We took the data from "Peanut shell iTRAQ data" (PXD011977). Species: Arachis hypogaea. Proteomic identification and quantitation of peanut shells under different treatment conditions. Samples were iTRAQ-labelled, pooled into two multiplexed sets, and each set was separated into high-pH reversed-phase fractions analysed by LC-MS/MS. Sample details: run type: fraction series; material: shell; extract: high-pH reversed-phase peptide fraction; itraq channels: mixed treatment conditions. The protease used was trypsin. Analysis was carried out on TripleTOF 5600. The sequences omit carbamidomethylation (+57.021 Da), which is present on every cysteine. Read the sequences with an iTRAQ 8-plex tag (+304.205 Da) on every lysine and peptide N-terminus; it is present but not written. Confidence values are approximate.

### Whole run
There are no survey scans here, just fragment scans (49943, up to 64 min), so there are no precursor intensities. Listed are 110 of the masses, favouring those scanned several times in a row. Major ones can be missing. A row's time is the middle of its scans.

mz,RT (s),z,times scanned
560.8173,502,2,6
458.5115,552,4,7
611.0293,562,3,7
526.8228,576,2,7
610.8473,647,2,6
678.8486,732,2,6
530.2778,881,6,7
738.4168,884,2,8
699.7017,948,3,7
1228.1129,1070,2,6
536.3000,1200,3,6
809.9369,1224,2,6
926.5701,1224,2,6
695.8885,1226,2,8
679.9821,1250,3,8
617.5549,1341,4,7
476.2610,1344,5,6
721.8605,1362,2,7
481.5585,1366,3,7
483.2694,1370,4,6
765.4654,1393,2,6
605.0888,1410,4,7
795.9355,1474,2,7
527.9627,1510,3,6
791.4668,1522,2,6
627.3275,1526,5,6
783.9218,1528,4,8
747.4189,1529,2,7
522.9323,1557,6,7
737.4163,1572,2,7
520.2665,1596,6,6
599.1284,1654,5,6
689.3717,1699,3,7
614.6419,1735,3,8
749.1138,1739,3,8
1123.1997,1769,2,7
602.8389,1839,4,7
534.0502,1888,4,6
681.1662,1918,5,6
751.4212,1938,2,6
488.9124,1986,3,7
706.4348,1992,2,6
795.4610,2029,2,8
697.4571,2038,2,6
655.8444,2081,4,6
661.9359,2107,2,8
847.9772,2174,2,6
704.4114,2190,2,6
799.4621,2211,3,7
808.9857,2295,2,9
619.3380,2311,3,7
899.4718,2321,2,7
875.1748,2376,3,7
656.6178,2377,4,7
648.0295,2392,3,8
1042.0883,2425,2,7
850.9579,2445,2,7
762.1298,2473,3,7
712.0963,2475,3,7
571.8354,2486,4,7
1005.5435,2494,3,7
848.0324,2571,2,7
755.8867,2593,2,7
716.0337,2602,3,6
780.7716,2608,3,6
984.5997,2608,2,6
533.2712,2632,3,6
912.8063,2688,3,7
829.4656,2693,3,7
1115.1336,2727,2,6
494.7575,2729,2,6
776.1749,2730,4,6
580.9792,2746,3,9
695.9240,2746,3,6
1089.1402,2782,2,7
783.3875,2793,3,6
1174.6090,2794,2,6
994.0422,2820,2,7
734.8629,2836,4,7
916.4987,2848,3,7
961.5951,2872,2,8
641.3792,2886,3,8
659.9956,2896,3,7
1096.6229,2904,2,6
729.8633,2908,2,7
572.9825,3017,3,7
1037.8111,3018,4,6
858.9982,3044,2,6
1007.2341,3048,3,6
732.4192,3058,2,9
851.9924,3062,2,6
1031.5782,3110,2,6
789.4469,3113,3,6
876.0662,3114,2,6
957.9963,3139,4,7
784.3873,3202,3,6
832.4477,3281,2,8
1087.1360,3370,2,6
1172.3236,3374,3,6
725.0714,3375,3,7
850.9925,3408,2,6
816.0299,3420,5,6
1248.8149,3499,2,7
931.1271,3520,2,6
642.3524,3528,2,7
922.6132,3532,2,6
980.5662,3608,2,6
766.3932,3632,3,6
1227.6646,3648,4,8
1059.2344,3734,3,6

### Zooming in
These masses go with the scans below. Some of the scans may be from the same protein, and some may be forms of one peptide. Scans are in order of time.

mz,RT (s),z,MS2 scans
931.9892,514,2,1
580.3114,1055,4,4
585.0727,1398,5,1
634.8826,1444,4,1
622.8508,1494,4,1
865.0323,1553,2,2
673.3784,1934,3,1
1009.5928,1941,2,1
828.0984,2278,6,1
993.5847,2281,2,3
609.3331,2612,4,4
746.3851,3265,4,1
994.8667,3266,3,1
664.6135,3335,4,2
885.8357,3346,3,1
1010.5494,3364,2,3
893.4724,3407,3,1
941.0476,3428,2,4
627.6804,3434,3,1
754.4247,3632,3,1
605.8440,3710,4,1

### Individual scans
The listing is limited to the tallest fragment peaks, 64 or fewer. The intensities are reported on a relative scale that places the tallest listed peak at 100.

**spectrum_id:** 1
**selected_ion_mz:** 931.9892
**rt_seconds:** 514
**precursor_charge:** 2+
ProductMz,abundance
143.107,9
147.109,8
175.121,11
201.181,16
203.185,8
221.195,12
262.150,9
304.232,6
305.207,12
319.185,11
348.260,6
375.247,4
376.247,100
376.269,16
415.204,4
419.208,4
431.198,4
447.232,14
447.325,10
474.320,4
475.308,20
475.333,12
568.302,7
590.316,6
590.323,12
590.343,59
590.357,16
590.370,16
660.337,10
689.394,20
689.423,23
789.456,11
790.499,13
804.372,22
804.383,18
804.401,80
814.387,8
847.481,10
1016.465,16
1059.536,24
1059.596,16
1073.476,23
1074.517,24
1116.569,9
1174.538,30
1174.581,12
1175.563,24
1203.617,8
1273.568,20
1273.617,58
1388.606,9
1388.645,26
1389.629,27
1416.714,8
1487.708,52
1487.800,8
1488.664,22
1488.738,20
What each peak is:
y(1) 175.121
y(2) 262.150
y(4) 447.232
y(6) 660.337
y(8) 804.401
y(10) 1016.465
y(11) 1073.476
y(12) 1174.538
y(13) 1273.617
y(14) 1388.645
y(15) 1487.708
b(1) 376.247
b(3) 590.343
b(4) 689.423
b(6) 847.481
b(9) 1116.569
b(10) 1203.617
b(12) 1416.714
a(1) 348.260
a(2) 447.325
Assignment: AVDVTGPDGSNVQGSR, probability 99%
From: Uncharacterized protein (Ahy_B03g067931, A0A445A8H5)

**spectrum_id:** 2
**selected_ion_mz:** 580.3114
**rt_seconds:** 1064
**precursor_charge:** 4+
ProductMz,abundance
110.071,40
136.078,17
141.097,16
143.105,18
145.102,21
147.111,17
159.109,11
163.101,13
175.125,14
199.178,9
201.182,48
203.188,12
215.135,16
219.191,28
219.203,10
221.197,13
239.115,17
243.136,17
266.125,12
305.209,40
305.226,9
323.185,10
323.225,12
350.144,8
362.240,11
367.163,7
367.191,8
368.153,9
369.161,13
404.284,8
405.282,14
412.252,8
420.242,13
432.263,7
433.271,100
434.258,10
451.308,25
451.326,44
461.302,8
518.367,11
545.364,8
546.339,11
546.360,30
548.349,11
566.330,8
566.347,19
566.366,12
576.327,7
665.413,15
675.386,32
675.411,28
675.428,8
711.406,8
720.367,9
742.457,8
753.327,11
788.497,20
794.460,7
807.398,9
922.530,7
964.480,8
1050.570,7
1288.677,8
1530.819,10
What each peak is:
y(1) 451.326
y(2) 566.347
y(3) 665.413
y(4) 794.460
y(5) 922.530
y(6) 1050.570
y(8) 1288.677
y(10) 1530.819
b(1) 433.271
b(2) 546.360
b(3) 675.386
b(4) 788.497
a(1) 405.282
a(2) 518.367
immonium H 110.071
Assignment: QLELIETHQQEVDK, probability 99%
From: Nucleoporin NSP1-like C-terminal domain-containing protein (Ahy_A06g030067, A0A445CV67)

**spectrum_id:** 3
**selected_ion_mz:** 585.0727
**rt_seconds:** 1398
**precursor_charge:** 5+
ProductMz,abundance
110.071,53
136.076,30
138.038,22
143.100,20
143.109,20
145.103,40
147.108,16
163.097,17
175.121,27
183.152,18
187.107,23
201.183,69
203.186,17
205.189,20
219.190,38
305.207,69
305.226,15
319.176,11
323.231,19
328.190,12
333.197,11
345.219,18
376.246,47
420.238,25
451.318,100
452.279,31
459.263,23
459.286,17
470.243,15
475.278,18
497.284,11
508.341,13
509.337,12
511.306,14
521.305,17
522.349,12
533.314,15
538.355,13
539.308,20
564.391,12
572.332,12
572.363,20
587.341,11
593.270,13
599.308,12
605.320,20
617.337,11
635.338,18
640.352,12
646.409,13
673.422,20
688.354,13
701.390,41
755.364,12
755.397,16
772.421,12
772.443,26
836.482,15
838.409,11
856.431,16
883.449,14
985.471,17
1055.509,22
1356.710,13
What each peak is:
y(1) 175.121
y(16)^2 856.431
b(6) 838.409
b(2)-18 475.278
immonium Y 136.076
Assignment: TSGSNSEVGSGEIQASSSYEVPAFAR, probability 45%
From: Transmembrane protein (Ahy_B03g067648, A0A445A7D2), if the peptide is right

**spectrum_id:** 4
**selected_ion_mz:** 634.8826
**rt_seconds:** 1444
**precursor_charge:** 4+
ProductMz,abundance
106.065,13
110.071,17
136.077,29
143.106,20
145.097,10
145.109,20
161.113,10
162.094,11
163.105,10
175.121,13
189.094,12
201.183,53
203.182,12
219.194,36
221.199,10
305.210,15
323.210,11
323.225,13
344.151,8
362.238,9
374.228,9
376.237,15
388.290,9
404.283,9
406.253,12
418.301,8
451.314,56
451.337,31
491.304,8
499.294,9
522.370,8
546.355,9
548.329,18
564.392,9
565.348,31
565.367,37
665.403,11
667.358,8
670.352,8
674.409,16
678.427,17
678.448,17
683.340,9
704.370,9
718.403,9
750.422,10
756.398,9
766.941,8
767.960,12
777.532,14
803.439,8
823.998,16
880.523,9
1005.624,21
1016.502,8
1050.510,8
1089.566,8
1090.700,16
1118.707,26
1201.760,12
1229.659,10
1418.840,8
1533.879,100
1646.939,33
What each peak is:
y(1) 451.314
y(2) 565.367
y(3) 678.448
b(5) 1005.624
b(6) 1118.707
b(8)^2 674.409
b(9) 1418.840
b(10) 1533.879
b(11) 1646.939
b(11)^2 823.998
b(12)^2 880.523
y(2)-17 548.329
b(7)-18 1201.760
b(8)-18^2 665.403
intact tag 305.210
Assignment: KGGPGITQADLLVINK, probability 99%
From: Urease accessory protein G (Ahy_B03g062090, A0A444ZT13)

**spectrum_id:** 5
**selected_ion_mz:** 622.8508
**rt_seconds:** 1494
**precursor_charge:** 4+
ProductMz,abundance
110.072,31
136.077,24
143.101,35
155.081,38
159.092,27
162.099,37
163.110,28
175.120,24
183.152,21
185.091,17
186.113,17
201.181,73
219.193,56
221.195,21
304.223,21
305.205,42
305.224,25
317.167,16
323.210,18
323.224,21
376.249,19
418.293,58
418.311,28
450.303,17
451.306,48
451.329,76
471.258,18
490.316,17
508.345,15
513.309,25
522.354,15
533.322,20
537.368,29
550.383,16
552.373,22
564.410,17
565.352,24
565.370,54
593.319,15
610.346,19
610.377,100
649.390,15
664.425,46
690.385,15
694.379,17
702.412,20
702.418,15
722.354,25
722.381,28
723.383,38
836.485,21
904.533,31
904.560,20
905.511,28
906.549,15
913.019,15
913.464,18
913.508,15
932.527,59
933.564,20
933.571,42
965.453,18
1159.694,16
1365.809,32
What each peak is:
y(1) 175.120
y(5) 513.309
y(6) 610.377
y(9) 913.464
y(15)^2 913.019
b(1) 418.293
b(2) 565.370
b(3) 664.425
b(7) 1365.809
y(7)-17 722.381
a(2) 537.368
Assignment: IFVPDGKPISSEPGAPLR, probability 90%
From: pyruvate decarboxylase (Ahy_A02g006660, A0A445EAD5)

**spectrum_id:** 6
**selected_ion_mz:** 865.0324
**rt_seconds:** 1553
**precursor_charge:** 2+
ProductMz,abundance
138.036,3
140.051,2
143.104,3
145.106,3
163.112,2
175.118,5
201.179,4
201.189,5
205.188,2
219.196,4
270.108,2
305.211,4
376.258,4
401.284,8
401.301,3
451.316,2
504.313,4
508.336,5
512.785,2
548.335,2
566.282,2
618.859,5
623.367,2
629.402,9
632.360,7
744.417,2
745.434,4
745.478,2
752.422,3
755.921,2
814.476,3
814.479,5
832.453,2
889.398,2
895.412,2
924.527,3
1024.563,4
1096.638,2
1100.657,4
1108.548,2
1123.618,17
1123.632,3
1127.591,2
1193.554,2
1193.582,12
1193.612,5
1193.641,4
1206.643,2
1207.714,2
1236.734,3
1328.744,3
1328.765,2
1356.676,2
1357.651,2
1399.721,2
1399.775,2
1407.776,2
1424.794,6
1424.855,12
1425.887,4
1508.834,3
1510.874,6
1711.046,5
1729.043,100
What each peak is:
y(1) 175.118
y(3) 401.284
y(5) 629.402
y(6) 744.417
b(4) 1100.657
b(6) 1328.765
precursor 1729.043
intact tag 305.211
Assignment: TKFDIDILR, probability 90%
From: Protein SIEVE ELEMENT OCCLUSION B (Ahy_B09g097957, A0A444XQB3)

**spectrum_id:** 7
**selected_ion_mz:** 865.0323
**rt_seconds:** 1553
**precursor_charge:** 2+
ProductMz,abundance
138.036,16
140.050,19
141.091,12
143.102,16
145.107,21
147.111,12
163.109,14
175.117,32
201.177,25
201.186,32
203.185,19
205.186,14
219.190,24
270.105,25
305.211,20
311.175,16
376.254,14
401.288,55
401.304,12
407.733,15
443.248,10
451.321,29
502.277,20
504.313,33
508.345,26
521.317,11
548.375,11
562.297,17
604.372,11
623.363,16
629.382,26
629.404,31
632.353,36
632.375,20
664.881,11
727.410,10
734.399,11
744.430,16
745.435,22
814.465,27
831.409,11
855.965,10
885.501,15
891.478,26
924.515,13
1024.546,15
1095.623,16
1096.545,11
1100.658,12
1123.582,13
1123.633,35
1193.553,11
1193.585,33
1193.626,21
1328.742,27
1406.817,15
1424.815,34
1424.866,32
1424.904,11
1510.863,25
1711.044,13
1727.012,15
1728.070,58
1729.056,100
The same precursor as scan 6 and at about the same time. Shared peaks include that scan's b(4), b(6), y(1), y(3), y(5) and y(6).
What each peak is:
y(1) 175.117
y(3) 401.288
y(5) 629.404
y(6) 744.430
y(7) 891.478
b(4) 1100.658
b(6) 1328.742
b(6)^2 664.881
y(6)-17 727.410
b(7)-17 1424.815
intact tag 305.211
Assignment: TKFDIDILR, probability 98%
From: Protein SIEVE ELEMENT OCCLUSION B (Ahy_B09g097957, A0A444XQB3)

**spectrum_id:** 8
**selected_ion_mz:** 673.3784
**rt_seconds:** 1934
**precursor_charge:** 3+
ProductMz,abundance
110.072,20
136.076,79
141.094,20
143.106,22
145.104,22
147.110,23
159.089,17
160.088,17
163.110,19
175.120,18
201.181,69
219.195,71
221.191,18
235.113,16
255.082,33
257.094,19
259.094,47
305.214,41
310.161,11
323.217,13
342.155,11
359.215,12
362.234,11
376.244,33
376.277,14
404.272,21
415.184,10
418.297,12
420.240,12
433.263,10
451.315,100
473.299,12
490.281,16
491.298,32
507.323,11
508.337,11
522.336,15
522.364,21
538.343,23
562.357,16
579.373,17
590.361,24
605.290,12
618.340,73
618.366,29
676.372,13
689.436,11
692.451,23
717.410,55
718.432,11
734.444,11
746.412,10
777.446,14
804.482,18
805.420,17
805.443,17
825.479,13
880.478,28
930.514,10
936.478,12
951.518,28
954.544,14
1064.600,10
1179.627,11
What each peak is:
y(1) 451.315
y(2) 522.364
y(4) 692.451
y(6) 954.544
b(1) 376.244
b(2) 490.281
b(3) 618.340
b(4) 717.410
b(5) 880.478
b(6) 951.518
b(7) 1064.600
b(8) 1179.627
a(3) 590.361
immonium Y 136.076
Assignment: ANQVYAIDFGLAK, probability 98%
From: non-specific serine/threonine protein kinase (Ahy_A08g038987, A0A445BVF1)

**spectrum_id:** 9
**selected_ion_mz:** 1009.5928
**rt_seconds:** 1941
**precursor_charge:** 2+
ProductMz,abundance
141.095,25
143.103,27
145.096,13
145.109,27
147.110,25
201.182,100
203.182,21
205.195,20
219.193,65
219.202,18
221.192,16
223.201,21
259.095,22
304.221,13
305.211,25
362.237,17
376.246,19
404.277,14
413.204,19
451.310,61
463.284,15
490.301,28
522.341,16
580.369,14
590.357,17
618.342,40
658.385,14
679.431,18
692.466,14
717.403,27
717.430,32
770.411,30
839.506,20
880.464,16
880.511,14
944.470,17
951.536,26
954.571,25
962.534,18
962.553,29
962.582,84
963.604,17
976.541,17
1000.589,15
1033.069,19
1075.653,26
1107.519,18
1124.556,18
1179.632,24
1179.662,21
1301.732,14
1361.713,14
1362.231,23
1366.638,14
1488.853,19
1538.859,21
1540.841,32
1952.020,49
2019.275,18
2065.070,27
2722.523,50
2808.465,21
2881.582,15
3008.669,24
Same neutral mass as scan 8, at another charge and at about the same time. The peaks in common include that scan's b(1), b(3), b(6), b(8), y(1) and y(4).
What each peak is:
y(1) 451.310
y(4) 692.466
y(6) 954.571
y(9) 1301.732
b(1) 376.246
b(2) 490.301
b(3) 618.342
b(4) 717.430
b(6) 951.536
b(8) 1179.632
a(3) 590.357
precursor-18^2 1000.589
Assignment: ANQVYAIDFGLAK, probability 99%
From: non-specific serine/threonine protein kinase (Ahy_A08g038987, A0A445BVF1)

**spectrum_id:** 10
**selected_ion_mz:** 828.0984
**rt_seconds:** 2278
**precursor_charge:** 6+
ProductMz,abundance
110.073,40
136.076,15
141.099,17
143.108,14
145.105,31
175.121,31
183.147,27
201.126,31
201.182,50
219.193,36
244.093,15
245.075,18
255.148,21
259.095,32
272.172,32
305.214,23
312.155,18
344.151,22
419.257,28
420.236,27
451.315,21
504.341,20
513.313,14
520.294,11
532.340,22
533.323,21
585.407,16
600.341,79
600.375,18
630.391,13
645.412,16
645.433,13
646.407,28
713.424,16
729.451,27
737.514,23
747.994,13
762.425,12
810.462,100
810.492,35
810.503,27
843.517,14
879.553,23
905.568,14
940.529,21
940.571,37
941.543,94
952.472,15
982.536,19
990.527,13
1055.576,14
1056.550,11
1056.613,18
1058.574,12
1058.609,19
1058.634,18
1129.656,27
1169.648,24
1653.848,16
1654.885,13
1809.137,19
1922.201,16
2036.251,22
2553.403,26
What each peak is:
y(1) 175.121
y(2) 272.172
y(4) 513.313
y(5) 600.341
y(6) 713.424
y(7) 810.492
y(9) 982.536
b(1) 737.514
b(2)^2 585.407
b(5)^2 747.994
b(8) 1809.137
b(9) 1922.201
b(10) 2036.251
b(15) 2553.403
y(2)-17 255.148
int GDA 244.093
intact tag 305.214
Assignment: KKPVEISNLNEESGDAVEDLDDVAEQDEGDPISLQPR, probability 90%
From: Eukaryotic translation initiation factor 2 subunit beta (Ahy_A01g004229, A0A445EVB2)

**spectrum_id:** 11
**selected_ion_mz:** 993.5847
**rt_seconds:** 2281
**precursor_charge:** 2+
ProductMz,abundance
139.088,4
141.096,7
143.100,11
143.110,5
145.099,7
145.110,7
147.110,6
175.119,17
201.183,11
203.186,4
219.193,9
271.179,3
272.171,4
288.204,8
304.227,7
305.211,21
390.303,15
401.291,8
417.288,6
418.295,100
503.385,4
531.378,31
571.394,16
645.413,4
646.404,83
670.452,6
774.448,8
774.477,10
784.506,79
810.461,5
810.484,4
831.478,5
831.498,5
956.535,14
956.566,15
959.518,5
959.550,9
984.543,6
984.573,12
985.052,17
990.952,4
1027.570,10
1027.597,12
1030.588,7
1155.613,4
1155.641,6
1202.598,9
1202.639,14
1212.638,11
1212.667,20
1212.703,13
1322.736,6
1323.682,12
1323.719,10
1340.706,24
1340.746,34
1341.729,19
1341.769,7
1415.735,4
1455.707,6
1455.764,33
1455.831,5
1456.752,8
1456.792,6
What each peak is:
y(1) 175.119
y(2) 288.204
y(3) 401.291
y(5) 571.394
y(6) 670.452
y(7) 784.506
y(9) 956.566
y(10) 1027.597
y(11) 1155.641
y(12) 1212.667
y(13) 1340.746
y(14) 1455.764
b(1) 418.295
b(2) 531.378
b(3) 646.404
b(4) 774.477
b(5) 831.478
b(6) 959.550
b(7) 1030.588
b(9) 1202.639
b(11) 1415.735
y(2)-17 271.179
y(13)-18 1322.736
y(13)-17 1323.719
a(1) 390.303
a(2) 503.385
precursor-18^2 984.573
precursor-17^2 985.052
intact tag 305.211
Assignment: ILDQGQAGDNVGLLLR, probability 99%
From: Elongation factor Tu (Ahy_A06g026563, A0A445CKV5)

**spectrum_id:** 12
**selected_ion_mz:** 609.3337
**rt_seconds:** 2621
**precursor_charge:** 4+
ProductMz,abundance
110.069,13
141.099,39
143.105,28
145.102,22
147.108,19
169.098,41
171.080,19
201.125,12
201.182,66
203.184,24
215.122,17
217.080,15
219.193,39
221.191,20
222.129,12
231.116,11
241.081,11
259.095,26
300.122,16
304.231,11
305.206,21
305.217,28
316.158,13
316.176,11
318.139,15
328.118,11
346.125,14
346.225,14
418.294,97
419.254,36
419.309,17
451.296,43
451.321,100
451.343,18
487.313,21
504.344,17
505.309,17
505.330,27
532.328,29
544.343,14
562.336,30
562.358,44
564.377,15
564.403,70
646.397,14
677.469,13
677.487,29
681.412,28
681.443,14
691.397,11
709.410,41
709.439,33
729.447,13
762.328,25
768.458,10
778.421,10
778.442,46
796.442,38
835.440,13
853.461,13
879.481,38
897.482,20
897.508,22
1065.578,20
What each peak is:
y(1) 451.321
y(2) 564.403
y(3) 677.487
b(1) 418.294
b(2) 505.330
b(3) 562.358
b(4) 709.410
b(5) 796.442
b(6) 897.508
b(8) 1065.578
b(2)-18 487.313
b(3)-18 544.343
b(4)-18 691.397
b(5)-18 778.442
b(6)-18 879.481
a(5) 768.458
int SEE 346.125
Assignment: ISGFSTPAFTSEEVLLK, probability 99%
From: Heat shock 70 kDa protein 17 (Ahy_A04g021571, A0A445DKT8)

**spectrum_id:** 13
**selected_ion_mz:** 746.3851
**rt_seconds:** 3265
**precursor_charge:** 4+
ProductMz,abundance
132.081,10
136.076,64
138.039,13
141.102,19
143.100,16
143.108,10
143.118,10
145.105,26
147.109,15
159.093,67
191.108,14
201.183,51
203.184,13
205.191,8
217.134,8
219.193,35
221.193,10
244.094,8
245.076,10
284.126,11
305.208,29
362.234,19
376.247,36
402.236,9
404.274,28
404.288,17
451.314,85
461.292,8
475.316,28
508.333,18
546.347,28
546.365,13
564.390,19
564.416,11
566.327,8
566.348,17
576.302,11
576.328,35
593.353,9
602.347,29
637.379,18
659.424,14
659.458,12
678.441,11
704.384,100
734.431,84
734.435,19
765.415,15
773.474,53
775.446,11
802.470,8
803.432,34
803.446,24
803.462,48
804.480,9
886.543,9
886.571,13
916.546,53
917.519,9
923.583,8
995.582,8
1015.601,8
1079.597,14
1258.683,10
What each peak is:
y(1) 451.314
y(2) 566.348
y(3) 637.379
y(4) 734.435
b(1) 404.274
b(3) 576.328
b(4) 704.384
b(5) 803.462
b(6) 916.546
b(7) 1079.597
y(6)-18 1015.601
immonium Y 136.076
immonium W 159.093
Assignment: VGDQVLYTSSFFGDELWPADK, probability 99%
From: Rubredoxin-like domain-containing protein (Ahy_B05g078772, A0A444Z7Y5)

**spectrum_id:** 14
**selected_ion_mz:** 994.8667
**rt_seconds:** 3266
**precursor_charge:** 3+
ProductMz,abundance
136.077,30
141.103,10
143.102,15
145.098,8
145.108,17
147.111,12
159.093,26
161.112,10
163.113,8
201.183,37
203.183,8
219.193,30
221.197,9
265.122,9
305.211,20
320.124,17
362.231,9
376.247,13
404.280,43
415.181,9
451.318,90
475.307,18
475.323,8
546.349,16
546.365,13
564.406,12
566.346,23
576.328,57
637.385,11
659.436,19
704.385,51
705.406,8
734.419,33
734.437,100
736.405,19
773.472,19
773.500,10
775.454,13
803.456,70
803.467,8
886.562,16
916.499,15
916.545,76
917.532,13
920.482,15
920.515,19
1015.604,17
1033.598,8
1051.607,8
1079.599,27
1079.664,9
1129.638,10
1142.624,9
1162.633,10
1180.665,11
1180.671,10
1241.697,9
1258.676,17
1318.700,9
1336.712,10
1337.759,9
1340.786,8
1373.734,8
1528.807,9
Same neutral mass as scan 13, at another charge and at about the same time. Shared peaks include scan 13's b(4), b(5), b(6), b(7), y(1), y(2), y(3) and y(4).
What each peak is:
y(1) 451.318
y(2) 566.346
y(3) 637.385
y(4) 734.437
y(5) 920.515
y(6) 1033.598
y(7) 1162.633
b(1) 404.280
b(3) 576.328
b(4) 704.385
b(5) 803.456
b(6) 916.545
b(7) 1079.599
b(8) 1180.665
y(6)-18 1015.604
b(10)-18 1336.712
a(7) 1051.607
int FGD 320.124
int GDEL 415.181
immonium Y 136.077
immonium W 159.093
intact tag 305.211
Assignment: VGDQVLYTSSFFGDELWPADK, probability 99%
From: Rubredoxin-like domain-containing protein (Ahy_B05g078772, A0A444Z7Y5)

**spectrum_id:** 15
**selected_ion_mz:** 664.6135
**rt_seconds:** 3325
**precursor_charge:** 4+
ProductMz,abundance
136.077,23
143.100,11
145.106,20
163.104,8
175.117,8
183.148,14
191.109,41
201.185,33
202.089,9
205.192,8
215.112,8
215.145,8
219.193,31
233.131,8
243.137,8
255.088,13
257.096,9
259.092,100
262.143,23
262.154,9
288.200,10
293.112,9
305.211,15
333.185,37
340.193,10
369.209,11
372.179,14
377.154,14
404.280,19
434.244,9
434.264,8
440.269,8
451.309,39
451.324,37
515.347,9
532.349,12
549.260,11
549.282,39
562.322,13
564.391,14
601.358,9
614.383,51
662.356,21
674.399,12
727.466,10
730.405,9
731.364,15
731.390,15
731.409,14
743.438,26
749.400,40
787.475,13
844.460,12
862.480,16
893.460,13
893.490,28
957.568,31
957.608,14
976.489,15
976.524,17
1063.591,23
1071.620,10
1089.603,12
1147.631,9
What each peak is:
y(1) 451.324
y(2) 614.383
y(3) 727.466
b(1) 434.264
b(2) 549.282
b(3) 662.356
b(4) 749.400
b(5) 862.480
b(6) 976.524
b(7) 1089.603
b(4)-18 731.390
b(5)-18 844.460
int LEE 372.179
immonium Y 136.077
intact tag 305.211
Assignment: EDISINLGPLEELSNLYK, probability 99%
From: Urease accessory protein G (Ahy_B03g062090, A0A444ZT13)

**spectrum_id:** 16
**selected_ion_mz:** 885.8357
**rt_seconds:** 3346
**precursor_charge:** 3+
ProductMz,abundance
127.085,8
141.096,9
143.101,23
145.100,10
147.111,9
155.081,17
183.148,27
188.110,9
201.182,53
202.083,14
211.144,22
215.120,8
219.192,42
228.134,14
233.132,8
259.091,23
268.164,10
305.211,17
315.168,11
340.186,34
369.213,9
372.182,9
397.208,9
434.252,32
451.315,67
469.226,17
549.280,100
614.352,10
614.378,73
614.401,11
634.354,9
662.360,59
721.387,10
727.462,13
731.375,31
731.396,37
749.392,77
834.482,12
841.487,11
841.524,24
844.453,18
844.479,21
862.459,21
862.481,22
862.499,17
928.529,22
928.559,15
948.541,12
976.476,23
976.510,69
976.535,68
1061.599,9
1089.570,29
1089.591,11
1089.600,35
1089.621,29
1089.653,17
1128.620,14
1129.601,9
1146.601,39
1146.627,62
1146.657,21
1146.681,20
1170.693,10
Same neutral mass as scan 15, in a different charge state and at about the same time. Shared peaks include that scan's b(3), b(4), b(5), b(6), b(7), y(1), y(2) and y(3).
What each peak is:
y(1) 451.315
y(2) 614.378
y(3) 727.462
y(4) 841.487
y(5) 928.529
b(1) 434.252
b(2) 549.280
b(3) 662.360
b(4) 749.392
b(5) 862.481
b(6) 976.535
b(7) 1089.600
b(8) 1146.627
b(4)-18 731.396
b(5)-18 844.479
b(8)-18 1128.620
b(8)-17 1129.601
a(5) 834.482
int GP-28 127.085
int GP 155.081
int PL-28 183.148
int SN 202.083
int PL 211.144
int IN 228.134
int EE 259.091
int LGP 268.164
int PLE 340.186
int GPLE 397.208
int PLEE 469.226
intact tag 305.211
Assignment: EDISINLGPLEELSNLYK, probability 99%
From: Urease accessory protein G (Ahy_B03g062090, A0A444ZT13)

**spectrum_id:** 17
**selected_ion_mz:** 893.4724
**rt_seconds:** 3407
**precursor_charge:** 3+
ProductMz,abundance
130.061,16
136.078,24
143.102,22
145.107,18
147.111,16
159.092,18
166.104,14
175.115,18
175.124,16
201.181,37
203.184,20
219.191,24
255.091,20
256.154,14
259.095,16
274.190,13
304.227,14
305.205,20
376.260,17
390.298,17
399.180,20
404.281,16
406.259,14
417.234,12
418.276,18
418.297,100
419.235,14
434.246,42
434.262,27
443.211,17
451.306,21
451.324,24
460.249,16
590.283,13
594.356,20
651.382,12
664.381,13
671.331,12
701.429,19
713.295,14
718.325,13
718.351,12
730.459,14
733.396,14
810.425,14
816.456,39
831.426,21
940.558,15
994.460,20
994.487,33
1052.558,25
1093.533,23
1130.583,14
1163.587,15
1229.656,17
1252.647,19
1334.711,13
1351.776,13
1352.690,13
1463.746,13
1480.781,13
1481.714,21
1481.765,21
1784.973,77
What each peak is:
y(2) 274.190
y(4) 460.249
y(6) 718.325
y(7) 831.426
y(8) 994.487
y(9) 1093.533
y(11) 1334.711
b(1) 418.297
b(3) 701.429
b(4) 816.456
b(6) 1130.583
b(7) 1229.656
a(1) 390.298
immonium Y 136.078
immonium W 159.092
Assignment: LPWDWQVDQLVYIEEGEVR, probability 99%
From: (S)-ureidoglycine aminohydrolase cupin domain-containing protein (Ahy_B07g088300, A0A444YE64)

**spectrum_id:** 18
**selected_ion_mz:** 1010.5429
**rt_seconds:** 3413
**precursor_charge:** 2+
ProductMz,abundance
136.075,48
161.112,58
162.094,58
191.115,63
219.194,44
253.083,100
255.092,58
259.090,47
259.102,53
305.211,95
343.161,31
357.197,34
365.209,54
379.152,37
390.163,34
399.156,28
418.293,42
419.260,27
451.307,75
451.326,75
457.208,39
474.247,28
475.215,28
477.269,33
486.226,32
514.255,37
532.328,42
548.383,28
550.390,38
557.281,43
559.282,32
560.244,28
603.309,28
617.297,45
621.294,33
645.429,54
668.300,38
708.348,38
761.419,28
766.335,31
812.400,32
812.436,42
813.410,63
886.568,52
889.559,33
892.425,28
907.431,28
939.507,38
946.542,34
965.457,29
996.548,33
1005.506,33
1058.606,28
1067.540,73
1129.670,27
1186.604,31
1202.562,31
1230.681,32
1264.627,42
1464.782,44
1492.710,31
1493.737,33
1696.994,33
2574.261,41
What each peak is: no ion series assigned
Assignment: no confident match

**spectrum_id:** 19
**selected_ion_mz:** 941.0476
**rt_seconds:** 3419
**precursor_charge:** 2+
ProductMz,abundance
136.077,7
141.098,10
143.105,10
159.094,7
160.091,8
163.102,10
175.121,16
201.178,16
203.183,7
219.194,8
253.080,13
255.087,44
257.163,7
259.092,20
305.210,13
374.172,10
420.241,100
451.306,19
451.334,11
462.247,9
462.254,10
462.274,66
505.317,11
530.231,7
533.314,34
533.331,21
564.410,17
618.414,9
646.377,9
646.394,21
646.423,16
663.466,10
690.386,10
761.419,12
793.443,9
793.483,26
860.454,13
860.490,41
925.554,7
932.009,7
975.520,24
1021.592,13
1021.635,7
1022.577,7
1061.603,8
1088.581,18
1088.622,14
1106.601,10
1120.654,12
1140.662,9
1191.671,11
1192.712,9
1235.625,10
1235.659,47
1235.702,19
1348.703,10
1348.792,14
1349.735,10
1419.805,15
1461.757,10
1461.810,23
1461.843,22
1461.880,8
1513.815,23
What each peak is:
y(1) 175.121
y(4) 462.274
y(6) 690.386
y(7) 761.419
y(8) 860.490
y(9) 975.520
y(10) 1088.581
y(11) 1235.659
y(13) 1461.843
b(1) 420.241
b(2) 533.331
b(3) 646.423
b(4) 793.483
b(6) 1021.592
b(7) 1120.654
b(8) 1191.671
b(10) 1419.805
y(2)-17 257.163
a(3) 618.414
Assignment: DLLFLDVALDSTVR, probability 99%
From: Uncharacterized protein (Ahy_B03g062802, A0A444ZVR5)

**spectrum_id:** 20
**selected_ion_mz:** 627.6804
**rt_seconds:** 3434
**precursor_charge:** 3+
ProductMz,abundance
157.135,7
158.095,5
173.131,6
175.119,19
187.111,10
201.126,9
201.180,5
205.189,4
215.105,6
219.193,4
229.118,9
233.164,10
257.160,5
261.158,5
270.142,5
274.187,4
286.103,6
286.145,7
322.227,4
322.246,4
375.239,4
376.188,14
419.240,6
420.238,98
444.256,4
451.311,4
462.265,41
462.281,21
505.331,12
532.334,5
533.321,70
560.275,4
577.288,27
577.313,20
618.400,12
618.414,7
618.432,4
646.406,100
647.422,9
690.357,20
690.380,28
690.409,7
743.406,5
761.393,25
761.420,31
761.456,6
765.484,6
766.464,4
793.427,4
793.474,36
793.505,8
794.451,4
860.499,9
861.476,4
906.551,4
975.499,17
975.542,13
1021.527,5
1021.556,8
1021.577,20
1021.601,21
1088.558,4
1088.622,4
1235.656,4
The same neutral mass as scan 19, at another charge and at about the same time. Shared peaks include that scan's b(6), y(1), y(4), y(6), y(7), y(8), y(9) and y(11).
What each peak is:
y(1) 175.119
y(2) 274.187
y(3) 375.239
y(4) 462.265
y(5) 577.288
y(6) 690.380
y(7) 761.420
y(8) 860.499
y(9) 975.499
y(11) 1235.656
b(1) 420.238
b(2) 533.321
b(3) 646.406
b(4) 793.474
b(5) 906.551
b(6) 1021.577
y(1)-17 158.095
y(2)-17 257.160
y(4)-18 444.256
y(5)-17 560.275
y(7)-18 743.406
a(2) 505.331
a(3) 618.414
a(4) 765.484
int LD 229.118
int LF-28 233.164
int LF 261.158
int FLD 376.188
Assignment: DLLFLDVALDSTVR, probability 99%
From: Uncharacterized protein (Ahy_B03g062802, A0A444ZVR5)

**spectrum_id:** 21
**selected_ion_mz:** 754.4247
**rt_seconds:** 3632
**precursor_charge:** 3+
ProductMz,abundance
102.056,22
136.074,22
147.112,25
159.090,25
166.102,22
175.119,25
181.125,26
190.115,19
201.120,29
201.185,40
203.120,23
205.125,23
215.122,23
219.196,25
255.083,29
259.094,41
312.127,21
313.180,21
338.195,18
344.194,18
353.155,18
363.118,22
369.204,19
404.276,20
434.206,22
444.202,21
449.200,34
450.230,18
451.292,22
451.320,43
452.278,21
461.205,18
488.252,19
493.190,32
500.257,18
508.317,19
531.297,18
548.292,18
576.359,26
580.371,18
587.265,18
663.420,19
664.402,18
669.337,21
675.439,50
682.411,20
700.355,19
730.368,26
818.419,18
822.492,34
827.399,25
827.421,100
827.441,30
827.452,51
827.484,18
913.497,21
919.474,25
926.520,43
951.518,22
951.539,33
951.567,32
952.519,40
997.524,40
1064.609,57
What each peak is:
y(1) 175.119
y(4) 488.252
y(6) 730.368
y(7) 827.441
y(8) 926.520
y(9) 997.524
b(1) 404.276
b(3) 576.359
b(4) 675.439
b(5) 822.492
b(6) 951.539
b(7) 1064.609
Assignment: VTAVFELISAVPLEQGQR, probability 99%
From: Elongation factor Tu (Ahy_A06g026563, A0A445CKV5)

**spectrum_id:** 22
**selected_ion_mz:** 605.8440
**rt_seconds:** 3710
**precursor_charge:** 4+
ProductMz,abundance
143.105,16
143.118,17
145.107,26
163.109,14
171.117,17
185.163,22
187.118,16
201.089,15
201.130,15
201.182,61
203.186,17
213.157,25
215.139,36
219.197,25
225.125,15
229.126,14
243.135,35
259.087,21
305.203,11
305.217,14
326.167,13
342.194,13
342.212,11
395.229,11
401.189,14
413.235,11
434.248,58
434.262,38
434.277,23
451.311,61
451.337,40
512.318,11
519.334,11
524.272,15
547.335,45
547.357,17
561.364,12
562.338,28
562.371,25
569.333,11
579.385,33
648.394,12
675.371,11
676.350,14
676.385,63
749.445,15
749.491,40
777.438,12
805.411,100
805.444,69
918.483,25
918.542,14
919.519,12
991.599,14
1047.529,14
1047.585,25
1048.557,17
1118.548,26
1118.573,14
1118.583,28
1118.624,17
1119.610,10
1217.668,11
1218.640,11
What each peak is:
y(1) 451.311
y(2) 579.385
y(4) 749.491
y(6) 991.599
b(1) 434.262
b(2) 547.335
b(3) 676.385
b(4) 805.411
b(7) 1118.583
b(8) 1217.668
y(2)-18 561.364
a(3) 648.394
Assignment: ELEELEAVLVELGLQK, probability 99%
From: Uncharacterized protein (Ahy_A01g000346, A0A445EJZ3)

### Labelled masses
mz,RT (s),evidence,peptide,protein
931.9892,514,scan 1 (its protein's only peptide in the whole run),AVDVTGPDGSNVQGSR,Uncharacterized protein (A0A445A8H5) (rests on one peptide)
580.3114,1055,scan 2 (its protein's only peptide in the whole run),QLELIETHQQEVDK,Nucleoporin NSP1-like C-terminal domain-containing protein (A0A445CV67) (rests on one peptide)
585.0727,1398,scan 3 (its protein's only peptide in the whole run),TSGSNSEVGSGEIQASSSYEVPAFAR (only a guess),"Transmembrane protein (A0A445A7D2), if the peptide is right (rests on one peptide)"
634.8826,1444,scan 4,KGGPGITQADLLVINK,Urease accessory protein G (A0A444ZT13)
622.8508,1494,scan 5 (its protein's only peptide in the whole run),IFVPDGKPISSEPGAPLR,pyruvate decarboxylase (A0A445EAD5) (rests on one peptide)
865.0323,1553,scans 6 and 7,TKFDIDILR,Protein SIEVE ELEMENT OCCLUSION B (A0A444XQB3)
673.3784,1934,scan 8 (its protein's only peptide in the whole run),ANQVYAIDFGLAK,non-specific serine/threonine protein kinase (A0A445BVF1) (rests on one peptide)
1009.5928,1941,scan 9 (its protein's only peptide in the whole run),ANQVYAIDFGLAK,non-specific serine/threonine protein kinase (A0A445BVF1) (rests on one peptide)
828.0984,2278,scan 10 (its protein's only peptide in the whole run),KKPVEISNLNEESGDAVEDLDDVAEQDEGDPISLQPR,Eukaryotic translation initiation factor 2 subunit beta (A0A445EVB2) (rests on one peptide)
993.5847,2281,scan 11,ILDQGQAGDNVGLLLR,Elongation factor Tu (A0A445CKV5)
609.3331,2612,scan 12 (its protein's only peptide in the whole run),ISGFSTPAFTSEEVLLK,Heat shock 70 kDa protein 17 (A0A445DKT8) (rests on one peptide)
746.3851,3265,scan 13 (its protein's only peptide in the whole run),VGDQVLYTSSFFGDELWPADK,Rubredoxin-like domain-containing protein (A0A444Z7Y5) (rests on one peptide)
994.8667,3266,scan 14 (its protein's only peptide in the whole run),VGDQVLYTSSFFGDELWPADK,Rubredoxin-like domain-containing protein (A0A444Z7Y5) (rests on one peptide)
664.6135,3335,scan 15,EDISINLGPLEELSNLYK,Urease accessory protein G (A0A444ZT13)
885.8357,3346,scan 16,EDISINLGPLEELSNLYK,Urease accessory protein G (A0A444ZT13)
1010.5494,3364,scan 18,unknown,-
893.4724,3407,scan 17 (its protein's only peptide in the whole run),LPWDWQVDQLVYIEEGEVR,(S)-ureidoglycine aminohydrolase cupin domain-containing protein (A0A444YE64) (rests on one peptide)
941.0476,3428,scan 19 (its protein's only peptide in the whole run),DLLFLDVALDSTVR,Uncharacterized protein (A0A444ZVR5) (rests on one peptide)
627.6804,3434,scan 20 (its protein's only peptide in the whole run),DLLFLDVALDSTVR,Uncharacterized protein (A0A444ZVR5) (rests on one peptide)
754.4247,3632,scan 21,VTAVFELISAVPLEQGQR,Elongation factor Tu (A0A445CKV5)
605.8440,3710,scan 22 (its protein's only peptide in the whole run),ELEELEAVLVELGLQK,Uncharacterized protein (A0A445EJZ3) (rests on one peptide)

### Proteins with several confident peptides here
- Scans 4, 15 and 16: 2 peptides of Urease accessory protein G (Ahy_B03g062090, A0A444ZT13). These scans cover residues 148-165 and 205-220 of its 278 residues.
- Scans 11 and 21: 2 peptides of Elongation factor Tu (Ahy_A06g026563, A0A445CKV5). These scans cover residues 325-340 and 417-434 of its 454 residues.